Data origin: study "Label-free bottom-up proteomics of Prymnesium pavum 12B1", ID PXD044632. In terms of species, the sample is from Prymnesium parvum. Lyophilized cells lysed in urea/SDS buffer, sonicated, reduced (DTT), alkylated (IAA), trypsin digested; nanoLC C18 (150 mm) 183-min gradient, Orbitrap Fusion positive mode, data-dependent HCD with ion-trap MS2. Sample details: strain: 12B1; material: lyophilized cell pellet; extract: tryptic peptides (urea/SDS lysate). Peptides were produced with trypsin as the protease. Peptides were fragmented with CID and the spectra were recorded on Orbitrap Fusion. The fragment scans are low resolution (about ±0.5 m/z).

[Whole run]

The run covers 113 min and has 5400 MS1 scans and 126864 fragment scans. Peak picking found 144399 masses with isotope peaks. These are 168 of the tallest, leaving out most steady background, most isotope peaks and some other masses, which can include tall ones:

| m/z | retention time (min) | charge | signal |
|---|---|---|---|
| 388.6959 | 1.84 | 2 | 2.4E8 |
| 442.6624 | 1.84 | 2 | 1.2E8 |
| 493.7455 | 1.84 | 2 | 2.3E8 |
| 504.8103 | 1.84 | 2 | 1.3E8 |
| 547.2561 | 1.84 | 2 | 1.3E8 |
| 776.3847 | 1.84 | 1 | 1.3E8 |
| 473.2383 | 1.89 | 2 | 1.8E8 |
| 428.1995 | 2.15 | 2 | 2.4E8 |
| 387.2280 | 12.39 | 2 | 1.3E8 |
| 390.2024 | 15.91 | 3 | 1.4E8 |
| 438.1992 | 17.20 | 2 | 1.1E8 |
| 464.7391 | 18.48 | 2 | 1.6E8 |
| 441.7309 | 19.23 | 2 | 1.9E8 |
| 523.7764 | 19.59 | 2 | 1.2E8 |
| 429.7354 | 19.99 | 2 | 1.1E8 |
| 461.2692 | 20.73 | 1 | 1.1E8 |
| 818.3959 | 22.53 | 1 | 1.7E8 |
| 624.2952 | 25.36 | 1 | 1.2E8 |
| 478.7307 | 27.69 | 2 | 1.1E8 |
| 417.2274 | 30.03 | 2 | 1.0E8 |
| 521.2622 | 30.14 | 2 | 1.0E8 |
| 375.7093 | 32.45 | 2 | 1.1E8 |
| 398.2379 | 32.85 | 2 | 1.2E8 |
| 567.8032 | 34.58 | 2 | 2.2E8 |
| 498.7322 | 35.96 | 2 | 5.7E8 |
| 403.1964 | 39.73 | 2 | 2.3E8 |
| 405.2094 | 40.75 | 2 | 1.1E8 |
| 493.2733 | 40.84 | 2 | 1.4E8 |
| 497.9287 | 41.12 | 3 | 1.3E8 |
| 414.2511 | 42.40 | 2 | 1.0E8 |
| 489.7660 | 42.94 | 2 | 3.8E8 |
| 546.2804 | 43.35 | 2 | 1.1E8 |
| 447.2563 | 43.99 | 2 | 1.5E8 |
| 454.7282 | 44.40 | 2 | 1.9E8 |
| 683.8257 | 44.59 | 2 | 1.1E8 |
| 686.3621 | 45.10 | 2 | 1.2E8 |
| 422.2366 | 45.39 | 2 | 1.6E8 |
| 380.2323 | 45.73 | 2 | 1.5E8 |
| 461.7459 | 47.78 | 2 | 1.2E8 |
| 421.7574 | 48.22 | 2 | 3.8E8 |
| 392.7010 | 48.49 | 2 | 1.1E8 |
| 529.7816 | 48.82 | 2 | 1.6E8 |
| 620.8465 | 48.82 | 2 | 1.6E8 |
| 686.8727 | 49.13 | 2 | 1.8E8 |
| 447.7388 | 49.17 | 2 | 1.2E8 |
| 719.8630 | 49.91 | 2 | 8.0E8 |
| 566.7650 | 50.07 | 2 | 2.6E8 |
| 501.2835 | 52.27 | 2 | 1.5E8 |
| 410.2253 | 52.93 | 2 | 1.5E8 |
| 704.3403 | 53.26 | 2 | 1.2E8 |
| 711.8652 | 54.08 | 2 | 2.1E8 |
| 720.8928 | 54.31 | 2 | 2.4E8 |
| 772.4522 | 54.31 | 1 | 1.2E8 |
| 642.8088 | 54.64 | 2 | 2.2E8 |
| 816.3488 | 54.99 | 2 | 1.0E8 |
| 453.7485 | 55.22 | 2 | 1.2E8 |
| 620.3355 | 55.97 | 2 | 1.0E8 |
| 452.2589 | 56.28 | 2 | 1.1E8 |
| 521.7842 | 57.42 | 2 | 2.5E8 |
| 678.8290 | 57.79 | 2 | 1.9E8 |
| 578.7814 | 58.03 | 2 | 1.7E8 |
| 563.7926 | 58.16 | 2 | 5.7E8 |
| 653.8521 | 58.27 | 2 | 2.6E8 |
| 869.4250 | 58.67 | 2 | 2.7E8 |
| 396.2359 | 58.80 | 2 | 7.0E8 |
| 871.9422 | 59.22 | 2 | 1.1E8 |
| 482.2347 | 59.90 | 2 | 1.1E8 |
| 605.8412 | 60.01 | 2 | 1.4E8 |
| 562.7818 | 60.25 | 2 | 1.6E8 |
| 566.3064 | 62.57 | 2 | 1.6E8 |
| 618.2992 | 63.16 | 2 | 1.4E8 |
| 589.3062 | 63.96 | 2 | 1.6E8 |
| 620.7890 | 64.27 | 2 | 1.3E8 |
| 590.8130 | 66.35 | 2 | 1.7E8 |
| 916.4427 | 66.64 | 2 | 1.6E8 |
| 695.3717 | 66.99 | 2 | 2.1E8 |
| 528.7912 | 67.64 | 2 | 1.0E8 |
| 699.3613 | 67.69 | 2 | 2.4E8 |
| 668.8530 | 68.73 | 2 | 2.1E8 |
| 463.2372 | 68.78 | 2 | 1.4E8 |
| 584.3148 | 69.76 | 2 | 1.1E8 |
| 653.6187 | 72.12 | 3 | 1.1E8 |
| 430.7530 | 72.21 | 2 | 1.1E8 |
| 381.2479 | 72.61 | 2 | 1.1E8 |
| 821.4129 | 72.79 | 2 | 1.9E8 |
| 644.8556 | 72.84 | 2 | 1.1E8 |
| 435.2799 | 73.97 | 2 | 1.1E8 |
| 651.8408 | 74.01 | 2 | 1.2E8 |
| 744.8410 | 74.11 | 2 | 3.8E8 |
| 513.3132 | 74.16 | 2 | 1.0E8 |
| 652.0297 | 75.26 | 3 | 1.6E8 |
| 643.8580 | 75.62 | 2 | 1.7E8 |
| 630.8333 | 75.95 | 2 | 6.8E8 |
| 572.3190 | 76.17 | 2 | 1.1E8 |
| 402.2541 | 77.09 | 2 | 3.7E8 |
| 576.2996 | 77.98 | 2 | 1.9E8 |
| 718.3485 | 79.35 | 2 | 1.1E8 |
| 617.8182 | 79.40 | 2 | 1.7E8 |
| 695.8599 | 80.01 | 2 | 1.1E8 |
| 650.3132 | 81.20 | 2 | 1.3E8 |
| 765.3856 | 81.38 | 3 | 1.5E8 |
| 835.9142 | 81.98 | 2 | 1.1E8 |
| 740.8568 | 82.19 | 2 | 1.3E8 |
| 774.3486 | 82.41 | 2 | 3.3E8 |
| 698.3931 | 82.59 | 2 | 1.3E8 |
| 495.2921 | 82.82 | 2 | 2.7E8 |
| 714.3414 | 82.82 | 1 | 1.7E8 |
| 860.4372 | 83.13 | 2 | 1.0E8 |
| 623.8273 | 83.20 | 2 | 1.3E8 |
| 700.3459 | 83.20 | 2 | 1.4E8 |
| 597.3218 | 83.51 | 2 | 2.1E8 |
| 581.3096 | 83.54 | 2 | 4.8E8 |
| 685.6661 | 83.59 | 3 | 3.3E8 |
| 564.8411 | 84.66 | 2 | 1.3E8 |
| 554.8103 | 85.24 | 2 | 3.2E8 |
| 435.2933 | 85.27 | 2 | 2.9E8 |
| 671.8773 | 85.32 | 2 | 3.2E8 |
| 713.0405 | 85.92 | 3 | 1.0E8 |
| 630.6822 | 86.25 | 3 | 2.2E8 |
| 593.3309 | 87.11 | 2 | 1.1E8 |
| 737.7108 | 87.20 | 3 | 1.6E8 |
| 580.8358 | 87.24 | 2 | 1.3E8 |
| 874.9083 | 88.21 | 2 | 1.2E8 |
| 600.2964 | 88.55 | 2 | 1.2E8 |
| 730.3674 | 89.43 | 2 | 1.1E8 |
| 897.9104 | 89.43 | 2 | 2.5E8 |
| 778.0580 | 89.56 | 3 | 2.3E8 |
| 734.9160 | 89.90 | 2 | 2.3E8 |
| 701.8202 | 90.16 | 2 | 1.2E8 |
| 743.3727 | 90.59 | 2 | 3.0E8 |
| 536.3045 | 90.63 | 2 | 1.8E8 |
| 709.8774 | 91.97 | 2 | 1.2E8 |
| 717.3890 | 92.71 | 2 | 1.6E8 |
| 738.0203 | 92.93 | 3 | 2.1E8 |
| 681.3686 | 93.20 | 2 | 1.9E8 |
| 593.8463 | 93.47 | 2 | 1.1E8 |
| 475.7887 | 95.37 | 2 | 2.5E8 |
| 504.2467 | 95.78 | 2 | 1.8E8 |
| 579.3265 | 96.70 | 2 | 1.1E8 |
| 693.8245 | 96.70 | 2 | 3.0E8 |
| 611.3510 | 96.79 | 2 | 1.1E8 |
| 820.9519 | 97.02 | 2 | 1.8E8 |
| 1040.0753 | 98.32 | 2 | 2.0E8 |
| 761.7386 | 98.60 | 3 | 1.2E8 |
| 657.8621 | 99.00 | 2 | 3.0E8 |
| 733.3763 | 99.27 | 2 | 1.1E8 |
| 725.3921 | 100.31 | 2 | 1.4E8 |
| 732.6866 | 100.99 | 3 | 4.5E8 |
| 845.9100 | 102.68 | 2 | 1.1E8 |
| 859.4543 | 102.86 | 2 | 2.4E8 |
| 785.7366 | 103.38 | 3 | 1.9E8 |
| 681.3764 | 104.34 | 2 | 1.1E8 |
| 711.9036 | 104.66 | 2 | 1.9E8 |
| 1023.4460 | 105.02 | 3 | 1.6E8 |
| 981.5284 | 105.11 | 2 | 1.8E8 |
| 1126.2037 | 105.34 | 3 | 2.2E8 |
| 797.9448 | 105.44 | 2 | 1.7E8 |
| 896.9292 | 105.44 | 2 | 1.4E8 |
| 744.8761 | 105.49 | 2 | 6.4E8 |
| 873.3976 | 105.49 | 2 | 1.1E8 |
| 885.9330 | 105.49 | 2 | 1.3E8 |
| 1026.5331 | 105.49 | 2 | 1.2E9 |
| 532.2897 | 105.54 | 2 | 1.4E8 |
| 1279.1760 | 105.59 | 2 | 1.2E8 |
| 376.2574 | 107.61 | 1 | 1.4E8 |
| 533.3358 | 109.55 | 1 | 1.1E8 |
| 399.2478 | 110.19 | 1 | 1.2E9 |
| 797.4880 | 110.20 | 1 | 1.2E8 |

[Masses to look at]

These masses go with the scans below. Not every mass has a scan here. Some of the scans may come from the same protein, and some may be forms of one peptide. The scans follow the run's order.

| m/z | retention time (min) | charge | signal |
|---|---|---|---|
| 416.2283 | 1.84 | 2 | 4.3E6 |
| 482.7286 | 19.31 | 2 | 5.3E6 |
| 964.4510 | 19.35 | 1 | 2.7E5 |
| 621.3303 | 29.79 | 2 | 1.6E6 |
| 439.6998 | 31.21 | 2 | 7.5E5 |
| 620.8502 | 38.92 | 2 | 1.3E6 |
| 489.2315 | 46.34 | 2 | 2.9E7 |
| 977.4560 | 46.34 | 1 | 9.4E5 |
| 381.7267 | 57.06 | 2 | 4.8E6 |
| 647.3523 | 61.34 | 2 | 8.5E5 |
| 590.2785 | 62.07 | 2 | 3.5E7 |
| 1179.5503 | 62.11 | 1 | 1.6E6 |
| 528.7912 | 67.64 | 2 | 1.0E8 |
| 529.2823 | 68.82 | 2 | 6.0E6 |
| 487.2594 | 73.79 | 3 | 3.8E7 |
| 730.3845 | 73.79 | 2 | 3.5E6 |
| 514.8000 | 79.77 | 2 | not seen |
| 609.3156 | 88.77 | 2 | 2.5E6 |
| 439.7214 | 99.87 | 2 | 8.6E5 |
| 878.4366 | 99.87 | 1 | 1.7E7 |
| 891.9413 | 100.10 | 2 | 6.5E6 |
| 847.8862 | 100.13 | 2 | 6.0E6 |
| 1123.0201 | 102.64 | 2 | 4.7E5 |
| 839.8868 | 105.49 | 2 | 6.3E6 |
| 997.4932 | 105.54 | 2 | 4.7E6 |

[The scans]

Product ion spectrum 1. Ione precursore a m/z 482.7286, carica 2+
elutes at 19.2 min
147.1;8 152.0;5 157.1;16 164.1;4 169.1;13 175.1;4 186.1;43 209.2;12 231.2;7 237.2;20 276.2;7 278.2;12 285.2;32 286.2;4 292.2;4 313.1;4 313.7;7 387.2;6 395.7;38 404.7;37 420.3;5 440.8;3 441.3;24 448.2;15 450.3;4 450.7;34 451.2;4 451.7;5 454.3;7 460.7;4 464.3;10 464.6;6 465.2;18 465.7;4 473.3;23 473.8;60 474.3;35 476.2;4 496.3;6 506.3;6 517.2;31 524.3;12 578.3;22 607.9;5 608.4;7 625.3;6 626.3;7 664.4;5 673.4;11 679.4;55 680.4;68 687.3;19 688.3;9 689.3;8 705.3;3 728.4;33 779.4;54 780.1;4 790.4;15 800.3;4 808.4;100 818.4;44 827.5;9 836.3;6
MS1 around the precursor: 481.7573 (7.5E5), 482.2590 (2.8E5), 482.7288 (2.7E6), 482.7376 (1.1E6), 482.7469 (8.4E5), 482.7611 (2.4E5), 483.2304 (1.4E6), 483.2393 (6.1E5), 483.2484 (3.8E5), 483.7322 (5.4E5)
Peak annotations:
147.1 → y1 +K
278.2 → y2 +M
441.3 → y3 +Y
578.3 → y4 +H
679.4 → y5 +T
808.4 → y6 +E
404.7 → y6^2
454.3 → y7^2 +V
157.1 → b2 +GV
286.2 → b3 +E
387.2 → b4 +T
524.3 → b5 +H
687.3 → b6 +Y
818.4 → b7 +M
506.3 → b5-H2O
800.3 → b7-H2O
496.3 → a5
790.4 → y6-H2O or a7
473.8 → parent-H2O^2
688.3 → b6 M+1
Assignment: GVETHYMK
Estimated confidence: 99%

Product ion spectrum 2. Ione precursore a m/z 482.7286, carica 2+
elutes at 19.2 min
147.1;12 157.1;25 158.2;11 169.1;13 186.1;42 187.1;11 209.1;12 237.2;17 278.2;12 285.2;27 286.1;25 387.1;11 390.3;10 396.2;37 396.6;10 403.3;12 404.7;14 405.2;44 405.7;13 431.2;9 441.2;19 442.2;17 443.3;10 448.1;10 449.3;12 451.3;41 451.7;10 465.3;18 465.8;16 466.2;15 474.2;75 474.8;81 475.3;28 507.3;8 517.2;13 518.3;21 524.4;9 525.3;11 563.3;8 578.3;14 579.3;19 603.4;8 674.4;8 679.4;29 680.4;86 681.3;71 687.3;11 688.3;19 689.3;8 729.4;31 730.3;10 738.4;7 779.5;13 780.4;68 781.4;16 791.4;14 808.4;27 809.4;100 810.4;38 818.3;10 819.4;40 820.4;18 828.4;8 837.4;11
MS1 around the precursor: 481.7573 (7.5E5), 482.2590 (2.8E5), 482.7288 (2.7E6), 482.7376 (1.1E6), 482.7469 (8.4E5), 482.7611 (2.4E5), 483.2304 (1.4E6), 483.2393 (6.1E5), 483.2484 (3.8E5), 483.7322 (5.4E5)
Same precursor as scan 1 and at about the same time. Recurring here: that scan's b7, y1, y2, y3, y4, y5, y6 and y6^2.
Peak annotations:
147.1 → y1 +K
278.2 → y2 +M
441.2 → y3 +Y
578.3 → y4 +H
679.4 → y5 +T
808.4 → y6 +E
405.2 → y6^2
157.1 → b2 +GV
286.1 → b3 +E
387.1 → b4 +T
524.4 → b5 +H
687.3 → b6 +Y
818.3 → b7 +M
474.2 → parent-H2O^2
Assignment: GVETHYMK
Estimated confidence: 99%

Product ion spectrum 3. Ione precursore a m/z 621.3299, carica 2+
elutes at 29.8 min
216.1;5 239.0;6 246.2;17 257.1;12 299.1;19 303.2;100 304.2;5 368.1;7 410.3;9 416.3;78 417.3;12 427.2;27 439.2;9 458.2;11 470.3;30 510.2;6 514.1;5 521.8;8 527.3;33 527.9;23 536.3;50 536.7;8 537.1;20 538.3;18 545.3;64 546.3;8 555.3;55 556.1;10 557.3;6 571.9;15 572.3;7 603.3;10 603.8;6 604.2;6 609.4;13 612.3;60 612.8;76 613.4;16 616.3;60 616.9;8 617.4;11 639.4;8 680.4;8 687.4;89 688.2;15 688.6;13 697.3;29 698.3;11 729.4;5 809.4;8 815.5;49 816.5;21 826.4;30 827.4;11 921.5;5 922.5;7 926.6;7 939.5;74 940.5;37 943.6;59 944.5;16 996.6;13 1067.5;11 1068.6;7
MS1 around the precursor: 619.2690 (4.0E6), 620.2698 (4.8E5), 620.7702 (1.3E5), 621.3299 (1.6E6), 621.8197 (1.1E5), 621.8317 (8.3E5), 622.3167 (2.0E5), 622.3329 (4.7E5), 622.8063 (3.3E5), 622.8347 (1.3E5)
Peak annotations:
246.2 → y2 +AR
303.2 → y3 +G
416.3 → y4 +I
545.3 → y5 +E
616.3 → y6 +A
687.4 → y7 +A
815.5 → y8 +Q
943.6 → y9 +Q
536.3 → y10^2 +Q
571.9 → y11^2 +A
299.1 → b3 +VAQ
427.2 → b4 +Q
555.3 → b5 +Q
697.3 → b7 +AA
826.4 → b8 +E
939.5 → b9 +I
996.6 → b10 +G
1067.5 → b11 +A
926.6 → y9-NH3
410.3 → b4-NH3
538.3 → b5-NH3
609.4 → b6-NH3
680.4 → b7-NH3
809.4 → b8-NH3
921.5 → b9-H2O
922.5 → b9-NH3
612.8 → parent-H2O^2
417.3 → y4 M+1
546.3 → y5 M+1
698.3 → b7 M+1
816.5 → y8 M+1
827.4 → b8 M+1
940.5 → b9 M+1
944.5 → y9 M+1
1068.6 → b11 M+1
Assignment: VAQQQAAEIGAR
Estimated confidence: 99%

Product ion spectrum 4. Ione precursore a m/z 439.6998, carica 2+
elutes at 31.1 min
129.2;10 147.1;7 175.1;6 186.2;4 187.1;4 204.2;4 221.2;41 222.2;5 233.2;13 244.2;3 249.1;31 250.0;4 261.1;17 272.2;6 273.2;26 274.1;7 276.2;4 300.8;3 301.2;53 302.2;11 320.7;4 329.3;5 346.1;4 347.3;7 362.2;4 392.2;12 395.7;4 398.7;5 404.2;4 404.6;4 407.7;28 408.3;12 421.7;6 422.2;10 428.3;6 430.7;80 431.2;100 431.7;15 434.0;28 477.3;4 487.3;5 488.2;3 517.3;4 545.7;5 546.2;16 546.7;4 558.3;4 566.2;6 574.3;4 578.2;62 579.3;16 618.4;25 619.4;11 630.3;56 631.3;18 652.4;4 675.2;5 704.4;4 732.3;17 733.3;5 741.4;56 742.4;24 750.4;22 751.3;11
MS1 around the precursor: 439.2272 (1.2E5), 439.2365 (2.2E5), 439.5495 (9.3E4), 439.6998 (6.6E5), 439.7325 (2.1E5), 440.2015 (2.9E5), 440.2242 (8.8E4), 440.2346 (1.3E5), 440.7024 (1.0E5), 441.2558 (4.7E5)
Peak annotations:
147.1 → y1 +K
204.2 → y2 +G
261.1 → y3 +G
392.2 → y4 +M
578.2 → y5 +W
741.4 → y6 +Y
301.2 → b2 +HY
487.3 → b3 +W
618.4 → b4 +M
675.2 → b5 +G
732.3 → b6 +G
129.2 → y1-H2O
186.2 → y2-H2O
187.1 → y2-NH3
244.2 → y3-NH3
273.2 → a2
430.7 → parent-H2O^2
579.3 → y5 M+1
619.4 → b4 M+1
733.3 → b6 M+1
742.4 → y6 M+1
Assignment: HYWMGGK
Estimated confidence: 99%

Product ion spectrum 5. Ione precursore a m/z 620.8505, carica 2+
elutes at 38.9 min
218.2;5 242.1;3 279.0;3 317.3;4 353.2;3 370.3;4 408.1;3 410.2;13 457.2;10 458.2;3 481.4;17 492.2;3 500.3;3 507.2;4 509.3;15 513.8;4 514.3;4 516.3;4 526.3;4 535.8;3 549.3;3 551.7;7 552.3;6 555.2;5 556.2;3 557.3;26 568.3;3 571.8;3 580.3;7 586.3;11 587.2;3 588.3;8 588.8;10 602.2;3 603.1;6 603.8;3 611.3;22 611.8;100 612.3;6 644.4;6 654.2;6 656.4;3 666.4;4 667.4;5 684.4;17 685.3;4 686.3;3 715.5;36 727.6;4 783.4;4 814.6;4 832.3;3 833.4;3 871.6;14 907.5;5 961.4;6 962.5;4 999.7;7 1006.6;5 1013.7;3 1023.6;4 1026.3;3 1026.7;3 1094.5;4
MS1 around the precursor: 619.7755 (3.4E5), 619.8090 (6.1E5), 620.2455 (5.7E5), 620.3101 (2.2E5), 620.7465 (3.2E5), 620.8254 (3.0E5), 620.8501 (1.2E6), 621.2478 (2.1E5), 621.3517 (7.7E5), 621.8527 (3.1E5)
Peak annotations:
218.2 → y2 +AK
317.3 → y3 +V
516.3 → y5 +QA
644.4 → y6 +Q
715.5 → y7 +A
871.6 → y9 +GV
999.7 → y10 +Q
500.3 → y10^2
557.3 → y11^2 +L
526.3 → b5
1023.6 → b10
353.2 → b3-NH3
410.2 → b4-NH3
509.3 → b5-NH3
580.3 → b6-NH3
907.5 → b9-NH3
1006.6 → b10-NH3
611.8 → parent-H2O^2
Assignment: QLQGVAQQAVAK
Estimated confidence: 99%

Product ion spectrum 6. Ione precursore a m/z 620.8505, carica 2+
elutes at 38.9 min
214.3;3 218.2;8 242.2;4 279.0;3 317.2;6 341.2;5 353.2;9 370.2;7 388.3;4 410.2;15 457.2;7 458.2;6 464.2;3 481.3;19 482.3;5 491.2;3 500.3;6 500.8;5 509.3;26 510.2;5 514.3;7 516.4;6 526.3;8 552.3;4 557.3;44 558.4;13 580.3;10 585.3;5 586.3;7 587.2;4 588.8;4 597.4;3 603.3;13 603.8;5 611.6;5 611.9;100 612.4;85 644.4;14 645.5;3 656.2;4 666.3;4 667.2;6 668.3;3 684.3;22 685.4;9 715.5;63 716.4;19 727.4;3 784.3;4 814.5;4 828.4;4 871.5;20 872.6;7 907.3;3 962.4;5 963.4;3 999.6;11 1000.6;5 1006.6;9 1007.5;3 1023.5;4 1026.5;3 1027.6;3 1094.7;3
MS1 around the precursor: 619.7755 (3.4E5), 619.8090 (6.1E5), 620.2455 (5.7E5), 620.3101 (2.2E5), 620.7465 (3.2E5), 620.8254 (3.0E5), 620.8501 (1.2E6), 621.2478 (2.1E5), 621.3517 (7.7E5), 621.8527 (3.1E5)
The same precursor as scan 5 and at about the same time. The peaks in common include scan 5's y2, y3, y5, y6, y7, y9, y10 and y10^2.
Peak annotations:
218.2 → y2 +AK
317.2 → y3 +V
388.3 → y4 +A
516.4 → y5 +Q
644.4 → y6 +Q
715.5 → y7 +A
814.5 → y8 +V
871.5 → y9 +G
999.6 → y10 +Q
500.3 → y10^2
242.2 → b2 +QL
526.3 → b5 +QGV
597.4 → b6 +A
1023.5 → b10
353.2 → b3-NH3
410.2 → b4-NH3
509.3 → b5-NH3
580.3 → b6-NH3
1006.6 → b10-NH3
214.3 → a2
611.9 → parent-H2O^2
510.2 → b5-NH3 M+1
645.5 → y6 M+1
716.4 → y7 M+1
872.6 → y9 M+1
1000.6 → y10 M+1
1007.5 → b10-NH3 M+1
Assignment: QLQGVAQQAVAK
Estimated confidence: 99%

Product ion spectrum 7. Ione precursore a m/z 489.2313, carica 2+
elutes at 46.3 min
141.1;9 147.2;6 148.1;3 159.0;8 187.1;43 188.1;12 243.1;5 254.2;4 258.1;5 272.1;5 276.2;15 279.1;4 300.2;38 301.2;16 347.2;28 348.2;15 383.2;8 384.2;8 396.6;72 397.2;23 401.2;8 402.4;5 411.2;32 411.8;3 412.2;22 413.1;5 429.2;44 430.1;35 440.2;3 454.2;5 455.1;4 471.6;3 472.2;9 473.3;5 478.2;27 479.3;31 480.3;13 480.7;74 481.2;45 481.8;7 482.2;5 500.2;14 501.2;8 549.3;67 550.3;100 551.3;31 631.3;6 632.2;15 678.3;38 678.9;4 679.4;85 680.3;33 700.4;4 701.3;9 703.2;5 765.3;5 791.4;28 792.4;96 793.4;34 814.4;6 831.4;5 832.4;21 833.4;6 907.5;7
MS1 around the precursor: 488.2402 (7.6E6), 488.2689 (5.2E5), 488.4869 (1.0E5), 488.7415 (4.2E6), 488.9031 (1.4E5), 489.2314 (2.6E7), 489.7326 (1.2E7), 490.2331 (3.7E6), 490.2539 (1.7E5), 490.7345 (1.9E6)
Peak annotations:
147.2 → y1 +K
276.2 → y2 +E
347.2 → y3 +A
478.2 → y4 +M
549.3 → y5 +A
678.3 → y6 +E
791.4 → y7 +L
187.1 → b2 +AD
300.2 → b3 +L
429.2 → b4 +E
500.2 → b5 +A
631.3 → b6 +M
831.4 → b8 +AE
258.1 → y2-H2O
411.2 → b4-H2O
814.4 → b8-NH3
159.0 → a2
272.1 → a3
401.2 → a4
Assignment: ADLEAMAEK
Estimated confidence: 99%

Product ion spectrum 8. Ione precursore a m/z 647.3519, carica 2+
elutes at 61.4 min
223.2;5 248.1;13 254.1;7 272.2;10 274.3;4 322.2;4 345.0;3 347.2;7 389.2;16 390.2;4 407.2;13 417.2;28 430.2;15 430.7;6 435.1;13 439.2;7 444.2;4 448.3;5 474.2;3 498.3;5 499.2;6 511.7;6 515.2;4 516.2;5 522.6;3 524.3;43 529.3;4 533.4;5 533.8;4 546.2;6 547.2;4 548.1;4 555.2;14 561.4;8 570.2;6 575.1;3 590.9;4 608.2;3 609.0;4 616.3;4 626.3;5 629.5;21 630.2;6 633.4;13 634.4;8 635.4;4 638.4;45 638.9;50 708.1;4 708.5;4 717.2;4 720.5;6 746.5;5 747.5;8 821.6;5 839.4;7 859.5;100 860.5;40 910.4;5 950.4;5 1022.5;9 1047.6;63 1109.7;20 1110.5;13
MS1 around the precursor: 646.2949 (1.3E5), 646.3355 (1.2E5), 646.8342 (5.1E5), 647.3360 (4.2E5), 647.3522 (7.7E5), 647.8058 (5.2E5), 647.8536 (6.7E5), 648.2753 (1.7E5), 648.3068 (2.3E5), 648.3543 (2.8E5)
Peak annotations:
347.2 → y3 +SLK
533.4 → y5 +SV
634.4 → y6 +T
859.5 → y8 +PQ
430.2 → y8^2
1022.5 → y9 +Y
1109.7 → y10 +S
555.2 → y10^2
590.9 → y11^2 +A
272.2 → b3 +LAS
435.1 → b4 +Y
516.2 → y5-NH3
616.3 → y6-H2O
254.1 → b3-H2O
417.2 → b4-H2O
407.2 → a4
638.4 → parent-H2O^2
635.4 → y6 M+1
860.5 → y8 M+1
1110.5 → y10 M+1
Assignment: LASYPQTSVSLK
Estimated confidence: 99%

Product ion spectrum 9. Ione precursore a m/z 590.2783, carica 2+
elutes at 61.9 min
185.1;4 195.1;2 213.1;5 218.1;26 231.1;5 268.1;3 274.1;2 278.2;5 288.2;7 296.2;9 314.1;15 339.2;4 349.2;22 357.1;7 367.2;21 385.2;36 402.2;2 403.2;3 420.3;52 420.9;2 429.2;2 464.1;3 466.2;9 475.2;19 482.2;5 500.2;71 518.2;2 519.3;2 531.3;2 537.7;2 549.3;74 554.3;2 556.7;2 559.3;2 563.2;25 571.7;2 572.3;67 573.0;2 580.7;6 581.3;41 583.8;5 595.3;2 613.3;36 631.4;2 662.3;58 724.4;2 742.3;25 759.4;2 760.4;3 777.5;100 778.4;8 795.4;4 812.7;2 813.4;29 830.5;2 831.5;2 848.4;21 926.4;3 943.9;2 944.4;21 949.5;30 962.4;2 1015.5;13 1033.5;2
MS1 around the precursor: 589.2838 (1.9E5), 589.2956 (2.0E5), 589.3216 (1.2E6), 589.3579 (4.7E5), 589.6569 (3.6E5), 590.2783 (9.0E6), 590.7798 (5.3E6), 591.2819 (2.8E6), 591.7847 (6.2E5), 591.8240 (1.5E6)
Peak annotations:
218.1 → y2 +AK
349.2 → y3 +M
420.3 → y4 +A
549.3 → y5 +E
662.3 → y6 +L
777.5 → y7 +D
848.4 → y8 +A
949.5 → y9 +T
475.2 → y9^2
231.1 → b2 +ET
518.2 → b5 +TAD
631.4 → b6 +L
962.4 → b9 +EAM
402.2 → y4-H2O
531.3 → y5-H2O
759.4 → y7-H2O
830.5 → y8-H2O
213.1 → b2-H2O
314.1 → b3-H2O
385.2 → b4-H2O
500.2 → b5-H2O
613.3 → b6-H2O
742.3 → b7-H2O
813.4 → b8-H2O
944.4 → b9-H2O
1015.5 → b10-H2O
581.3 → parent-H2O^2
778.4 → y7 M+1
Assignment: ETTADLEAMAK
Estimated confidence: 99%

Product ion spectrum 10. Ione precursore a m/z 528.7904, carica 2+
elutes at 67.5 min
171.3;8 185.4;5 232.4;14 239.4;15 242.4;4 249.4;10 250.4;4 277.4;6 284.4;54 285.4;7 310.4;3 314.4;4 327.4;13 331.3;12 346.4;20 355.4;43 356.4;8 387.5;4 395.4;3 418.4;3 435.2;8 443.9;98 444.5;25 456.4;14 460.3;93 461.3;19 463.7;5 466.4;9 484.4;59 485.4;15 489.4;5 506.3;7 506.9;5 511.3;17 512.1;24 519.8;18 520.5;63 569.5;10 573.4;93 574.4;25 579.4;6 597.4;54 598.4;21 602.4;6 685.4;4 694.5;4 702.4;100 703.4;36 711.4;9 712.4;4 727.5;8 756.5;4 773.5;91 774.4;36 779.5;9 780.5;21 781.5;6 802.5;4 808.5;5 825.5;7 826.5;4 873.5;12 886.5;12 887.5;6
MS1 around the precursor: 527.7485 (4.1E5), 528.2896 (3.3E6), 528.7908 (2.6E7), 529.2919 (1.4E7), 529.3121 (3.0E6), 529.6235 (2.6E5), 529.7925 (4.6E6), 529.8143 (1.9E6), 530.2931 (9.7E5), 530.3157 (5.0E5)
Peak annotations:
346.4 → y3 +NGR
460.3 → y4 +N
573.4 → y5 +L
702.4 → y6 +E
773.5 → y7 +A
387.5 → y7^2
886.5 → y8 +I
443.9 → y8^2
171.3 → b2 +GL
284.4 → b3 +I
355.4 → b4 +A
484.4 → b5 +E
597.4 → b6 +L
711.4 → b7 +N
825.5 → b8 +N
685.4 → y6-NH3
756.5 → y7-NH3
466.4 → b5-H2O
579.4 → b6-H2O
694.5 → b7-NH3
808.5 → b8-NH3
456.4 → a5
569.5 → a6
519.8 → parent-H2O^2
356.4 → b4 M+1
461.3 → y4 M+1
485.4 → b5 M+1
574.4 → y5 M+1
598.4 → b6 M+1
703.4 → y6 M+1
712.4 → b7 M+1
774.4 → y7 M+1
826.5 → b8 M+1
887.5 → y8 M+1
Assignment: GLIAELNNGR
Estimated confidence: 65%
Could also be: GLLAEINNGR (35%)
Leucine and isoleucine cannot be told apart here.

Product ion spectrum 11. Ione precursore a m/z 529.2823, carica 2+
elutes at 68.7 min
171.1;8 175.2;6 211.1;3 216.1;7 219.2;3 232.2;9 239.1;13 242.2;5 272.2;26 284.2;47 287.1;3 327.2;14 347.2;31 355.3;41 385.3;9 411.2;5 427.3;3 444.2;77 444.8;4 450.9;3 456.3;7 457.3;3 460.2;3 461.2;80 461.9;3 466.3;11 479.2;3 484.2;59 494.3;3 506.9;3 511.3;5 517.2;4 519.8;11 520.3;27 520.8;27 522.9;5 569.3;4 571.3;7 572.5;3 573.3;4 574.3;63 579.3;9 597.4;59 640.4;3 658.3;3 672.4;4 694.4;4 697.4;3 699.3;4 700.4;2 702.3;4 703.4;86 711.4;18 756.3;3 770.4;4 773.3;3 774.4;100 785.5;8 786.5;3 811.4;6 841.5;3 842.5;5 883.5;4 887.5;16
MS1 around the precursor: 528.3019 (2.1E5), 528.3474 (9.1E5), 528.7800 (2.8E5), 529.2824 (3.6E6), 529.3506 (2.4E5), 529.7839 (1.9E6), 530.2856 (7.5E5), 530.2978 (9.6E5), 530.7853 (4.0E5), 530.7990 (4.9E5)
Peak annotations:
175.2 → y1 +R
232.2 → y2 +G
347.2 → y3 +N[Deamidated]
461.2 → y4 +N
574.3 → y5 +I
703.4 → y6 +E
774.4 → y7 +A
887.5 → y8 +L
171.1 → b2 +GL
284.2 → b3 +L
355.3 → b4 +A
484.2 → b5 +E
597.4 → b6 +I
711.4 → b7 +N
883.5 → b9 +N[Deamidated]G
466.3 → b5-H2O
579.3 → b6-H2O
694.4 → b7-NH3
327.2 → a4
456.3 → a5
444.2 → y8^2 or y4-NH3
520.3 → parent-H2O^2
Assignment: GLLAEINN[Deamidated]GR
Estimated confidence: 95%

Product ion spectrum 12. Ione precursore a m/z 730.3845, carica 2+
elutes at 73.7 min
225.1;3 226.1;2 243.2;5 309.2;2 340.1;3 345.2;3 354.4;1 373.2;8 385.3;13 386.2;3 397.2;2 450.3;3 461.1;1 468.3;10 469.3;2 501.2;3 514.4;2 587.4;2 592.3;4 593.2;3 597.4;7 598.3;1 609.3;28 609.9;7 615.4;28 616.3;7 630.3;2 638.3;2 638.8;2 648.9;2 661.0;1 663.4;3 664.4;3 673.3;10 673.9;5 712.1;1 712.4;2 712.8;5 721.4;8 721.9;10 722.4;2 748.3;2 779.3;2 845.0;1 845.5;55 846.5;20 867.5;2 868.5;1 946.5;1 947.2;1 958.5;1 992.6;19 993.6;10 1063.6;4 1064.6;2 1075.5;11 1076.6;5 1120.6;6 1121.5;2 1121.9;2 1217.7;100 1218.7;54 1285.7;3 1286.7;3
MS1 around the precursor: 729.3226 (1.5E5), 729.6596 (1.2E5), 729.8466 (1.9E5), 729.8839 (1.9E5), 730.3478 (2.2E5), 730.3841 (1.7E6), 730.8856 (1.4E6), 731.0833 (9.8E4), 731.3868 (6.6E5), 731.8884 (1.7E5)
Peak annotations:
385.3 → y3 +PIR
514.4 → y4 +E
845.5 → y7 +PSF
992.6 → y8 +F
1063.6 → y9 +A
1120.6 → y10 +G
1217.7 → y11 +P
609.3 → y11^2
673.3 → y12^2 +K
243.2 → b3 +GGK
340.1 → b4 +P
468.3 → b6 +GA
615.4 → b7 +F
712.4 → b8 +P
946.5 → b10 +SF
1075.5 → b11 +E
1285.7 → b13 +PI
664.4 → y12-H2O^2
225.1 → b3-H2O
450.3 → b6-H2O
597.4 → b7-H2O
721.4 → parent-H2O^2
386.2 → y3 M+1
469.3 → b6 M+1
616.3 → b7 M+1
846.5 → y7 M+1
993.6 → y8 M+1
1064.6 → y9 M+1
1076.6 → b11 M+1
1121.5 → y10 M+1
1218.7 → y11 M+1
Assignment: GGKPGAFPSFEPIR
Estimated confidence: 99%

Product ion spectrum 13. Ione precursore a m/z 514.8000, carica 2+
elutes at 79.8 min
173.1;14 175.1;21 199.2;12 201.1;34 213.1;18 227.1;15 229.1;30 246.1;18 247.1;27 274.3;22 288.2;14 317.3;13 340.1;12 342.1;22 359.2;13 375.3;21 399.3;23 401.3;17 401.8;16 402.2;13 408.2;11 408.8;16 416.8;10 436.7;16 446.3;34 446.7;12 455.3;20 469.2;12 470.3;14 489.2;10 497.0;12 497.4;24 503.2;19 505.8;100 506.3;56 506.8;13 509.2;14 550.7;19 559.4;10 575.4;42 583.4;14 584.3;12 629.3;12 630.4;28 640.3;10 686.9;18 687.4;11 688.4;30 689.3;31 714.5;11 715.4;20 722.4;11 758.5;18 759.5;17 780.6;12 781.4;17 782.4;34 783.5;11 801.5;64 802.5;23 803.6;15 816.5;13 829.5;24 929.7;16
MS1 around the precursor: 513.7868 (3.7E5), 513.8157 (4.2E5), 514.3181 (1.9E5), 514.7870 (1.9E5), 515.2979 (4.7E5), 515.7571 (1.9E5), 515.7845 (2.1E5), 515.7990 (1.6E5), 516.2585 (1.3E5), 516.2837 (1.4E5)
Peak annotations:
317.3 → y3 +GIK
446.3 → y4 +E
559.4 → y5 +I
630.4 → y6 +A
929.7 → y9 +GLE
399.3 → b4
470.3 → b5 +A
583.4 → b6 +I
505.8 → parent-H2O^2
Assignment: VGLEAIEGIK
Estimated confidence: 95%

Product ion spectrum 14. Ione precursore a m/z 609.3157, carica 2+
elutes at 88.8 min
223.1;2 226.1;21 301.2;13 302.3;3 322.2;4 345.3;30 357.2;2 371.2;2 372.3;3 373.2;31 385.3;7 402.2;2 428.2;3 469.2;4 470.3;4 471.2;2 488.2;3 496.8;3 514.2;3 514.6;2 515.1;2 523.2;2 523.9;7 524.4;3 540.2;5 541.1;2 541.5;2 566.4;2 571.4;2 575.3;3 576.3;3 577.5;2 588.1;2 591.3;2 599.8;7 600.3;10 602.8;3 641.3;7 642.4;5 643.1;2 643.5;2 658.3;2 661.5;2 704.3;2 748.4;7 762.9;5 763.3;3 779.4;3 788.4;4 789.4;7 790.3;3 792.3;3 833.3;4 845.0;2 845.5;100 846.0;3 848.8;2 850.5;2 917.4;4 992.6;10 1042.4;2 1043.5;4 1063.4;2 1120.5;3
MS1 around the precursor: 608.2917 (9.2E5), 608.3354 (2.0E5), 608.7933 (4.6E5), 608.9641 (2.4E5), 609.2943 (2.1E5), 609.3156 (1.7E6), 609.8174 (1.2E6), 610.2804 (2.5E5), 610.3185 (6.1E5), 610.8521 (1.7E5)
Compared with scan 12, this peptide measures about 242.14 Da lighter. Recurring here: scan 12's y3, y4, y7 and y8. Moved by the same mass: that scan's b6 to 226.1 (b3 here), b7 to 373.2 (b4 here), b8 to 470.3 (b5 here), b11 to 833.3 (b8 here), b13 to 1043.5 (b10 here).
Peak annotations:
385.3 → y3 +PIR
514.2 → y4 +E
661.5 → y5 +F
748.4 → y6 +S
845.5 → y7 +P
992.6 → y8 +F
496.8 → y8^2
226.1 → b3 +PGA
373.2 → b4 +F
470.3 → b5 +P
833.3 → b8 +SFE
1043.5 → b10 +PI
345.3 → a4
600.3 → parent-H2O^2
471.2 → b5 M+1
Assignment: PGAFPSFEPIR
Estimated confidence: 99%

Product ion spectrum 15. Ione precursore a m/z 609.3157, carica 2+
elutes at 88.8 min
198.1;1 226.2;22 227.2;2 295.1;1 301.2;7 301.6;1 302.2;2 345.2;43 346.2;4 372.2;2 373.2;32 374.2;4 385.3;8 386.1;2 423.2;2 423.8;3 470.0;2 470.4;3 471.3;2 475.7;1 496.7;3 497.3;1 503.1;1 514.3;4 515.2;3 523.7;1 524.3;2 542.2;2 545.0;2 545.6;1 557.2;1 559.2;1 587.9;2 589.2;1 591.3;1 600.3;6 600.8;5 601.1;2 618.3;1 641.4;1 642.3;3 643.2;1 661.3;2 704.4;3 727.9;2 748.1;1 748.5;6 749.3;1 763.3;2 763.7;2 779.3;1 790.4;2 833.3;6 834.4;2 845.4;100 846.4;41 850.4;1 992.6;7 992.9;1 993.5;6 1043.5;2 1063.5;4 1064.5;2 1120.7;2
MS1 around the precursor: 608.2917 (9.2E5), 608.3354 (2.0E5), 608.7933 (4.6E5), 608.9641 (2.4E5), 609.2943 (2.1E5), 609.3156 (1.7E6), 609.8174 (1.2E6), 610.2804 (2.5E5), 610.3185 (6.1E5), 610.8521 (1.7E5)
The same precursor as scan 14 and at about the same time. Shared peaks include that scan's b10, y3, y4, y5, y6, y7, y8 and y8^2.
Peak annotations:
385.3 → y3 +PIR
514.3 → y4 +E
661.3 → y5 +F
748.5 → y6 +S
845.4 → y7 +P
423.2 → y7^2
992.6 → y8 +F
496.7 → y8^2
1063.5 → y9 +A
1120.7 → y10 +G
226.2 → b3 +PGA
373.2 → b4 +F
470.4 → b5 +P
704.4 → b7 +SF
833.3 → b8 +E
1043.5 → b10 +PI
345.2 → a4
374.2 → b4 M+1
749.3 → y6 M+1
834.4 → b8 M+1
846.4 → y7 M+1
1064.5 → y9 M+1
Assignment: PGAFPSFEPIR
Estimated confidence: 99%

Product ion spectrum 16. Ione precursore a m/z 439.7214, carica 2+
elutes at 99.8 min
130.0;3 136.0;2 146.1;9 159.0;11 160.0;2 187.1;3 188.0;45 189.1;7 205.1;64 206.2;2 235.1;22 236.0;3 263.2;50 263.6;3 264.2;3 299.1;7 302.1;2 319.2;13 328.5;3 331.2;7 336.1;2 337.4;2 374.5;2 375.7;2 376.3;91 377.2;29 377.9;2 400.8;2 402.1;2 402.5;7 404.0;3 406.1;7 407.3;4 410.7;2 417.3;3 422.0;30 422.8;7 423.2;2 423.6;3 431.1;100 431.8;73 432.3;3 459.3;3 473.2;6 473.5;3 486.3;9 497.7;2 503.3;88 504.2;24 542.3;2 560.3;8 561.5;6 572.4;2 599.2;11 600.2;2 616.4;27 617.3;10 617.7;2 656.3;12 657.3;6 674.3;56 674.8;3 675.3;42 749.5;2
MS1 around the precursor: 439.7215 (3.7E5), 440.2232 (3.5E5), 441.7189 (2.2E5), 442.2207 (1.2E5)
Peak annotations:
205.1 → y1 +W
319.2 → y2 +N
406.1 → y3 +S
503.3 → y4 +P
616.4 → y5 +L
263.2 → b2 +YV
376.3 → b3 +L
560.3 → b5 +PS
674.3 → b6 +N
187.1 → y1-H2O
486.3 → y4-NH3
599.2 → y5-NH3
542.3 → b5-H2O
656.3 → b6-H2O
235.1 → a2
431.1 → parent-H2O^2
159.0 → immonium W
377.2 → b3 M+1
504.2 → y4 M+1
600.2 → y5-NH3 M+1
617.3 → y5 M+1
Assignment: YVLPSNW
Estimated confidence: 99%

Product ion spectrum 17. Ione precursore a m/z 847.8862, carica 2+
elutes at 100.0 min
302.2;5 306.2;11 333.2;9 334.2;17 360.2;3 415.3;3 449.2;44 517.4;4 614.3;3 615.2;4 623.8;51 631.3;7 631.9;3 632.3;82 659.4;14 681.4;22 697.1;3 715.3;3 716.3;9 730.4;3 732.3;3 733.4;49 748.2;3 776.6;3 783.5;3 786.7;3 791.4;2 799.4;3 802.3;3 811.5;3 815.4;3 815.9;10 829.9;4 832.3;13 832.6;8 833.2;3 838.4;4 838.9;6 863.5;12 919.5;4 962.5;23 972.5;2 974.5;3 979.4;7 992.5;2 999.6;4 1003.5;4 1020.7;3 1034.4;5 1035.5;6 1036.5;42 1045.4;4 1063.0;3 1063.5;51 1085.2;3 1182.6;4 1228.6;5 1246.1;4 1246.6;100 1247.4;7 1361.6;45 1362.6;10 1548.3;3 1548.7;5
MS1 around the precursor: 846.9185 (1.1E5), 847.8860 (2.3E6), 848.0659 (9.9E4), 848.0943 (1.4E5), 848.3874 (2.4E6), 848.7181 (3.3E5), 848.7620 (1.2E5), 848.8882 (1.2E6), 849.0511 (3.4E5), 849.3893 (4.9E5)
Peak annotations:
333.2 → y3 +GEK
632.3 → y6 +PSD
733.4 → y7 +T
832.3 → y8 +V
979.4 → y9 +M[Oxidation]
1036.5 → y10 +G
1246.6 → y12 +PL
623.8 → y12^2
1361.6 → y13 +D
681.4 → y13^2
334.2 → b2 +FW
449.2 → b3 +D
659.4 → b5 +PL
863.5 → b7 +GM[Oxidation]
962.5 → b8 +V
1063.5 → b9 +T
1548.7 → b14
614.3 → y6-H2O
615.2 → y6-NH3
715.3 → y7-H2O
815.4 → y8-NH3
1228.6 → y12-H2O
1045.4 → b9-H2O
306.2 → a2
631.3 → a5
1035.5 → a9
716.3 → b6 or y7-NH3
838.9 → parent-H2O^2
1247.4 → y12 M+1
Assignment: FWDPLGM[Oxidation]VTPSDGEK
Estimated confidence: 99%

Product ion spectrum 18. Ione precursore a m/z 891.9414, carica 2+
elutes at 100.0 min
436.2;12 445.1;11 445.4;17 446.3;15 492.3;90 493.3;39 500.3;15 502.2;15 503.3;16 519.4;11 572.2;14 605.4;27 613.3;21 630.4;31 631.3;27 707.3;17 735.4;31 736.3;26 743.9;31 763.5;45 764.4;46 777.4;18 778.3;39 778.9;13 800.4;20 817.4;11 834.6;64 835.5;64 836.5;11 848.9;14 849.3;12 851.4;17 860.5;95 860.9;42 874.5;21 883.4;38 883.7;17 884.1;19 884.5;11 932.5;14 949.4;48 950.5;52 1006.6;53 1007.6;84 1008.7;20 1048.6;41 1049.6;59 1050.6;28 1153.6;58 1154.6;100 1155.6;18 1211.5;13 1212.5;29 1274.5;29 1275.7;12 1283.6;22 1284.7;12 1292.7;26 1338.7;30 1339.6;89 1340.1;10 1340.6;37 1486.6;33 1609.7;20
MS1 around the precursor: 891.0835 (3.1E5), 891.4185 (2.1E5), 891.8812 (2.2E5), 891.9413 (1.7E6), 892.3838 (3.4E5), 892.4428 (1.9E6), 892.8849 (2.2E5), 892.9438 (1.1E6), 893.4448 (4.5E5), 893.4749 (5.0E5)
Peak annotations:
492.3 → y4
605.4 → y5 +I
763.5 → y7 +GT
834.6 → y8 +A
1006.6 → y10 +GD
1153.6 → y11 +F
1338.7 → y13 +GQ
743.9 → y14^2 +M[Oxidation]
502.2 → b5
630.4 → b6 +Q
777.4 → b7 +F
613.3 → b6-NH3
817.4 → b8-NH3
1274.5 → b13-NH3
932.5 → y9-NH3 or b9-NH3
949.4 → b9 or y9
493.3 → y4 M+1
1275.7 → b13-NH3 M+1
Assignment: SPIM[Oxidation]GQFGDAGTIGFLR
Estimated confidence: 99%

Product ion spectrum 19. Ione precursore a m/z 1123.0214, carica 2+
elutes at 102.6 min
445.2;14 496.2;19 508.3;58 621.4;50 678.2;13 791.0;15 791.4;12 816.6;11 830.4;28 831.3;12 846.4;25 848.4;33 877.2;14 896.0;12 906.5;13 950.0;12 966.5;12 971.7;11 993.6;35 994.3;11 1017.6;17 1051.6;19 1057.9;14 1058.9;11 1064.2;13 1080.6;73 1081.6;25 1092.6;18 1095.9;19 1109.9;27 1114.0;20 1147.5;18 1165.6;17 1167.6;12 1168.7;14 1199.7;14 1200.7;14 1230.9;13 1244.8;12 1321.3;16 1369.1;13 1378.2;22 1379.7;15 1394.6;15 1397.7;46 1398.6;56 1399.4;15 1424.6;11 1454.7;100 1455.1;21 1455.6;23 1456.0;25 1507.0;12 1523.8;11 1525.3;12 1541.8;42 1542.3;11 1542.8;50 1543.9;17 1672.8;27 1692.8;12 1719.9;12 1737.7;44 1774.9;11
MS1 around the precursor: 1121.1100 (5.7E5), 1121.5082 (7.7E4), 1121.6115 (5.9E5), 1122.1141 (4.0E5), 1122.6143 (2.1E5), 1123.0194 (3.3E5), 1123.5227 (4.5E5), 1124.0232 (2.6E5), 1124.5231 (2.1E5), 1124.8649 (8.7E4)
Peak annotations:
508.3 → y4
621.4 → y5 +I
906.5 → y8 +EGV
993.6 → y9 +S
1080.6 → y10 +S
1397.7 → y13 +PGY
1454.7 → y14 +G
1541.8 → y15 +S
1672.8 → y16 +M
791.4 → b8
848.4 → b9 +G
1165.6 → b12 +PGY
1737.7 → b18
1379.7 → y13-H2O
1523.8 → y15-H2O
830.4 → b9-H2O
1147.5 → b12-H2O
1114.0 → parent-H2O^2
831.3 → b9-H2O M+1
1081.6 → y10 M+1
Assignment: GLGEDTMSGPGYSSEGVIGYLR
Estimated confidence: 90%

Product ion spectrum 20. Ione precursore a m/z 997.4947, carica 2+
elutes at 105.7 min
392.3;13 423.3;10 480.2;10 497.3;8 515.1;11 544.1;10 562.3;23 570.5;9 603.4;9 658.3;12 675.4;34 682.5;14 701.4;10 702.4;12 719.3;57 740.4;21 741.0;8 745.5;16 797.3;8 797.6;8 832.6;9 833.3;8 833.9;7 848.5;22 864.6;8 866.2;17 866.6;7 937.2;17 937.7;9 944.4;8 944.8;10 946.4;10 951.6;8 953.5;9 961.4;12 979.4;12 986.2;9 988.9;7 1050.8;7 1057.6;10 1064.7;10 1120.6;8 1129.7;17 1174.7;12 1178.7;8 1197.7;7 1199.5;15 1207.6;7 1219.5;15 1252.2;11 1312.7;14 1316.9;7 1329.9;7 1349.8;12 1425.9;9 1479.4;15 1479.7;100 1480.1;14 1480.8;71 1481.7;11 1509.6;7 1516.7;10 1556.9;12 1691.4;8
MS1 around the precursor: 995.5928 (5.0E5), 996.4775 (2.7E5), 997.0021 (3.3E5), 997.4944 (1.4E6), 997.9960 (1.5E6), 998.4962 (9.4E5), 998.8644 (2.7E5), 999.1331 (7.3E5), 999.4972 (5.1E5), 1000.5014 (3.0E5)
Peak annotations:
682.5 → y6
797.6 → y7 +D
944.4 → y8 +F
1057.6 → y9 +L
1479.7 → y13
740.4 → y13^2
515.1 → b5
937.7 → b9
1050.8 → b10 +L
1197.7 → b11 +F
1312.7 → b12 +D
1556.9 → b14 +PF
497.3 → b5-H2O
Assignment: SELGQPPLDLFDPFGFSK
Estimated confidence: 90%

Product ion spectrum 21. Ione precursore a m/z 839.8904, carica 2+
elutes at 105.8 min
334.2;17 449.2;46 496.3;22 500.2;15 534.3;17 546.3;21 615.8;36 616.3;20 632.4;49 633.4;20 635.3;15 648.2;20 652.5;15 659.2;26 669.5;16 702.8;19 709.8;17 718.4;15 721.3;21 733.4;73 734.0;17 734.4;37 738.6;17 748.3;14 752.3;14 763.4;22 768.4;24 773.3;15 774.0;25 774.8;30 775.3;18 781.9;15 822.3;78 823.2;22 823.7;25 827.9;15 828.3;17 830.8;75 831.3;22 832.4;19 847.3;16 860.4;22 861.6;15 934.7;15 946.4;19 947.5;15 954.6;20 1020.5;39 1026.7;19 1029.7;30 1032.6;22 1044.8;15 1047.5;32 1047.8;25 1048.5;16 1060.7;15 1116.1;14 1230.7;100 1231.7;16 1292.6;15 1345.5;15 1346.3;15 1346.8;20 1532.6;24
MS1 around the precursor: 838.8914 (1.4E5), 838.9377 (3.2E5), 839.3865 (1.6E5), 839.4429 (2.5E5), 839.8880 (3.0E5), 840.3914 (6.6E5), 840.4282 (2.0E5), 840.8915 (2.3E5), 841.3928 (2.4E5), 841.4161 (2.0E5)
Relative to scan 17, the neutral mass is about 15.99 Da lighter. Shared peaks include scan 17's b2, b3, y6, y7 and y8. Shifted by that mass: scan 17's b7 to 847.3, b9 to 1047.5, b14 to 1532.6, y10 to 1020.5, y12 to 1230.7.
Peak annotations:
632.4 → y6
733.4 → y7 +T
832.4 → y8 +V
1020.5 → y10 +GM
1230.7 → y12 +PL
615.8 → y12^2
334.2 → b2 +FW
449.2 → b3 +D
546.3 → b4 +P
847.3 → b7 +LGM
1047.5 → b9 +VT
1532.6 → b14
830.8 → parent-H2O^2
633.4 → y6 M+1
Assignment: FWDPLGMVTPSDGEK
Estimated confidence: 99%

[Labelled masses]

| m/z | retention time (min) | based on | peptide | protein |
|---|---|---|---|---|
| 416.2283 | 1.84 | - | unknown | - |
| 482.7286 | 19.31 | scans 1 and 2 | GVETHYMK | Chlorophyll a-b binding protein, chloroplastic (A0AB34J772) |
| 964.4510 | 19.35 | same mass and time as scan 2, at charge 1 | GVETHYMK | Chlorophyll a-b binding protein, chloroplastic (A0AB34J772) |
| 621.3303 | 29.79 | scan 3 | VAQQQAAEIGAR | Small ribosomal subunit protein mS23 (A0AB34ISQ5) |
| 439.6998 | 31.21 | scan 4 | HYWMGGK | Chloroplast light harvesting protein (A0AB34J8U7) |
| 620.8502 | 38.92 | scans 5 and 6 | QLQGVAQQAVAK | Small ribosomal subunit protein mS23 (A0AB34ISQ5) |
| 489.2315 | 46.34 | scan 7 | ADLEAMAEK | Chlorophyll a-b binding protein, chloroplastic (A0AB34J772) |
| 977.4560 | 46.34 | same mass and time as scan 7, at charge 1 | ADLEAMAEK | Chlorophyll a-b binding protein, chloroplastic (A0AB34J772) |
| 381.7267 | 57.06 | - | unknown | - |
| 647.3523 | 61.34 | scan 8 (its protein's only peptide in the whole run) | LASYPQTSVSLK | Protein-serine/threonine kinase (A0AB34J4E4) (rests on one peptide) |
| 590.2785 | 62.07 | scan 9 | ETTADLEAMAK | a variant or close relative of Chloroplast light harvesting protein (A0AB34J8U7) |
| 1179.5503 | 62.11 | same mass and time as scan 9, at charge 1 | ETTADLEAMAK | a variant or close relative of Chloroplast light harvesting protein (A0AB34J8U7) |
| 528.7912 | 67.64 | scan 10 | GLIAELNNGR (I or L uncertain) | Chloroplast light harvesting protein (A0AB34J8U7) |
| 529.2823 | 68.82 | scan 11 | GLLAEINN[Deamidated]GR | Chloroplast light harvesting protein (A0AB34J8U7) |
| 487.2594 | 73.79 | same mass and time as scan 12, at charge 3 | GGKPGAFPSFEPIR | Chlorophyll a-b binding protein, chloroplastic (A0AB34J772) |
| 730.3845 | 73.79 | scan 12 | GGKPGAFPSFEPIR | Chlorophyll a-b binding protein, chloroplastic (A0AB34J772) |
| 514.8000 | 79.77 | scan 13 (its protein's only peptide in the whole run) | VGLEAIEGIK | Aminotransferase class V domain-containing protein (A0AB34ISR4) (rests on one peptide) |
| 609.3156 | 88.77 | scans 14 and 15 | PGAFPSFEPIR | Chlorophyll a-b binding protein, chloroplastic (A0AB34J772) |
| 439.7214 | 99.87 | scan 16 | YVLPSNW | Chlorophyll a-b binding protein, chloroplastic (A0AB34J772) |
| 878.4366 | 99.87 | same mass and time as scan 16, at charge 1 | YVLPSNW | Chlorophyll a-b binding protein, chloroplastic (A0AB34J772) |
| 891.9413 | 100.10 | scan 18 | SPIM[Oxidation]GQFGDAGTIGFLR | Chlorophyll a-b binding protein, chloroplastic (A0AB34J772) |
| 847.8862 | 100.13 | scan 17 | FWDPLGM[Oxidation]VTPSDGEK | Chlorophyll a-b binding protein, chloroplastic (A0AB34J772) |
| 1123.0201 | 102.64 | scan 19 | GLGEDTMSGPGYSSEGVIGYLR | Chloroplast light harvesting protein (A0AB34J8U7) |
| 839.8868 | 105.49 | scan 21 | FWDPLGMVTPSDGEK | Chlorophyll a-b binding protein, chloroplastic (A0AB34J772) |
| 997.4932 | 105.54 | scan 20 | SELGQPPLDLFDPFGFSK | Chlorophyll a-b binding protein, chloroplastic (A0AB34J772) |

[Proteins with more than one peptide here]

- Scans 1, 2, 7, 12, 14, 15, 16, 17, 18, 20 and 21: 8 peptides of Chlorophyll a-b binding protein, chloroplastic (AB1Y20_001867, A0AB34J772). These scans cover residues 30-38, 45-76, 154-193 and 273-279 of its 279 residues.
- Scans 3, 5 and 6: 2 peptides of Small ribosomal subunit protein mS23 (AB1Y20_010749, A0AB34ISQ5). These scans cover residues 151-162 and 217-228 of its 259 residues.
- Scans 4, 9, 10, 11 and 19: 5 peptides of Chloroplast light harvesting protein (AB1Y20_004075, A0AB34J8U7) or of its close relatives.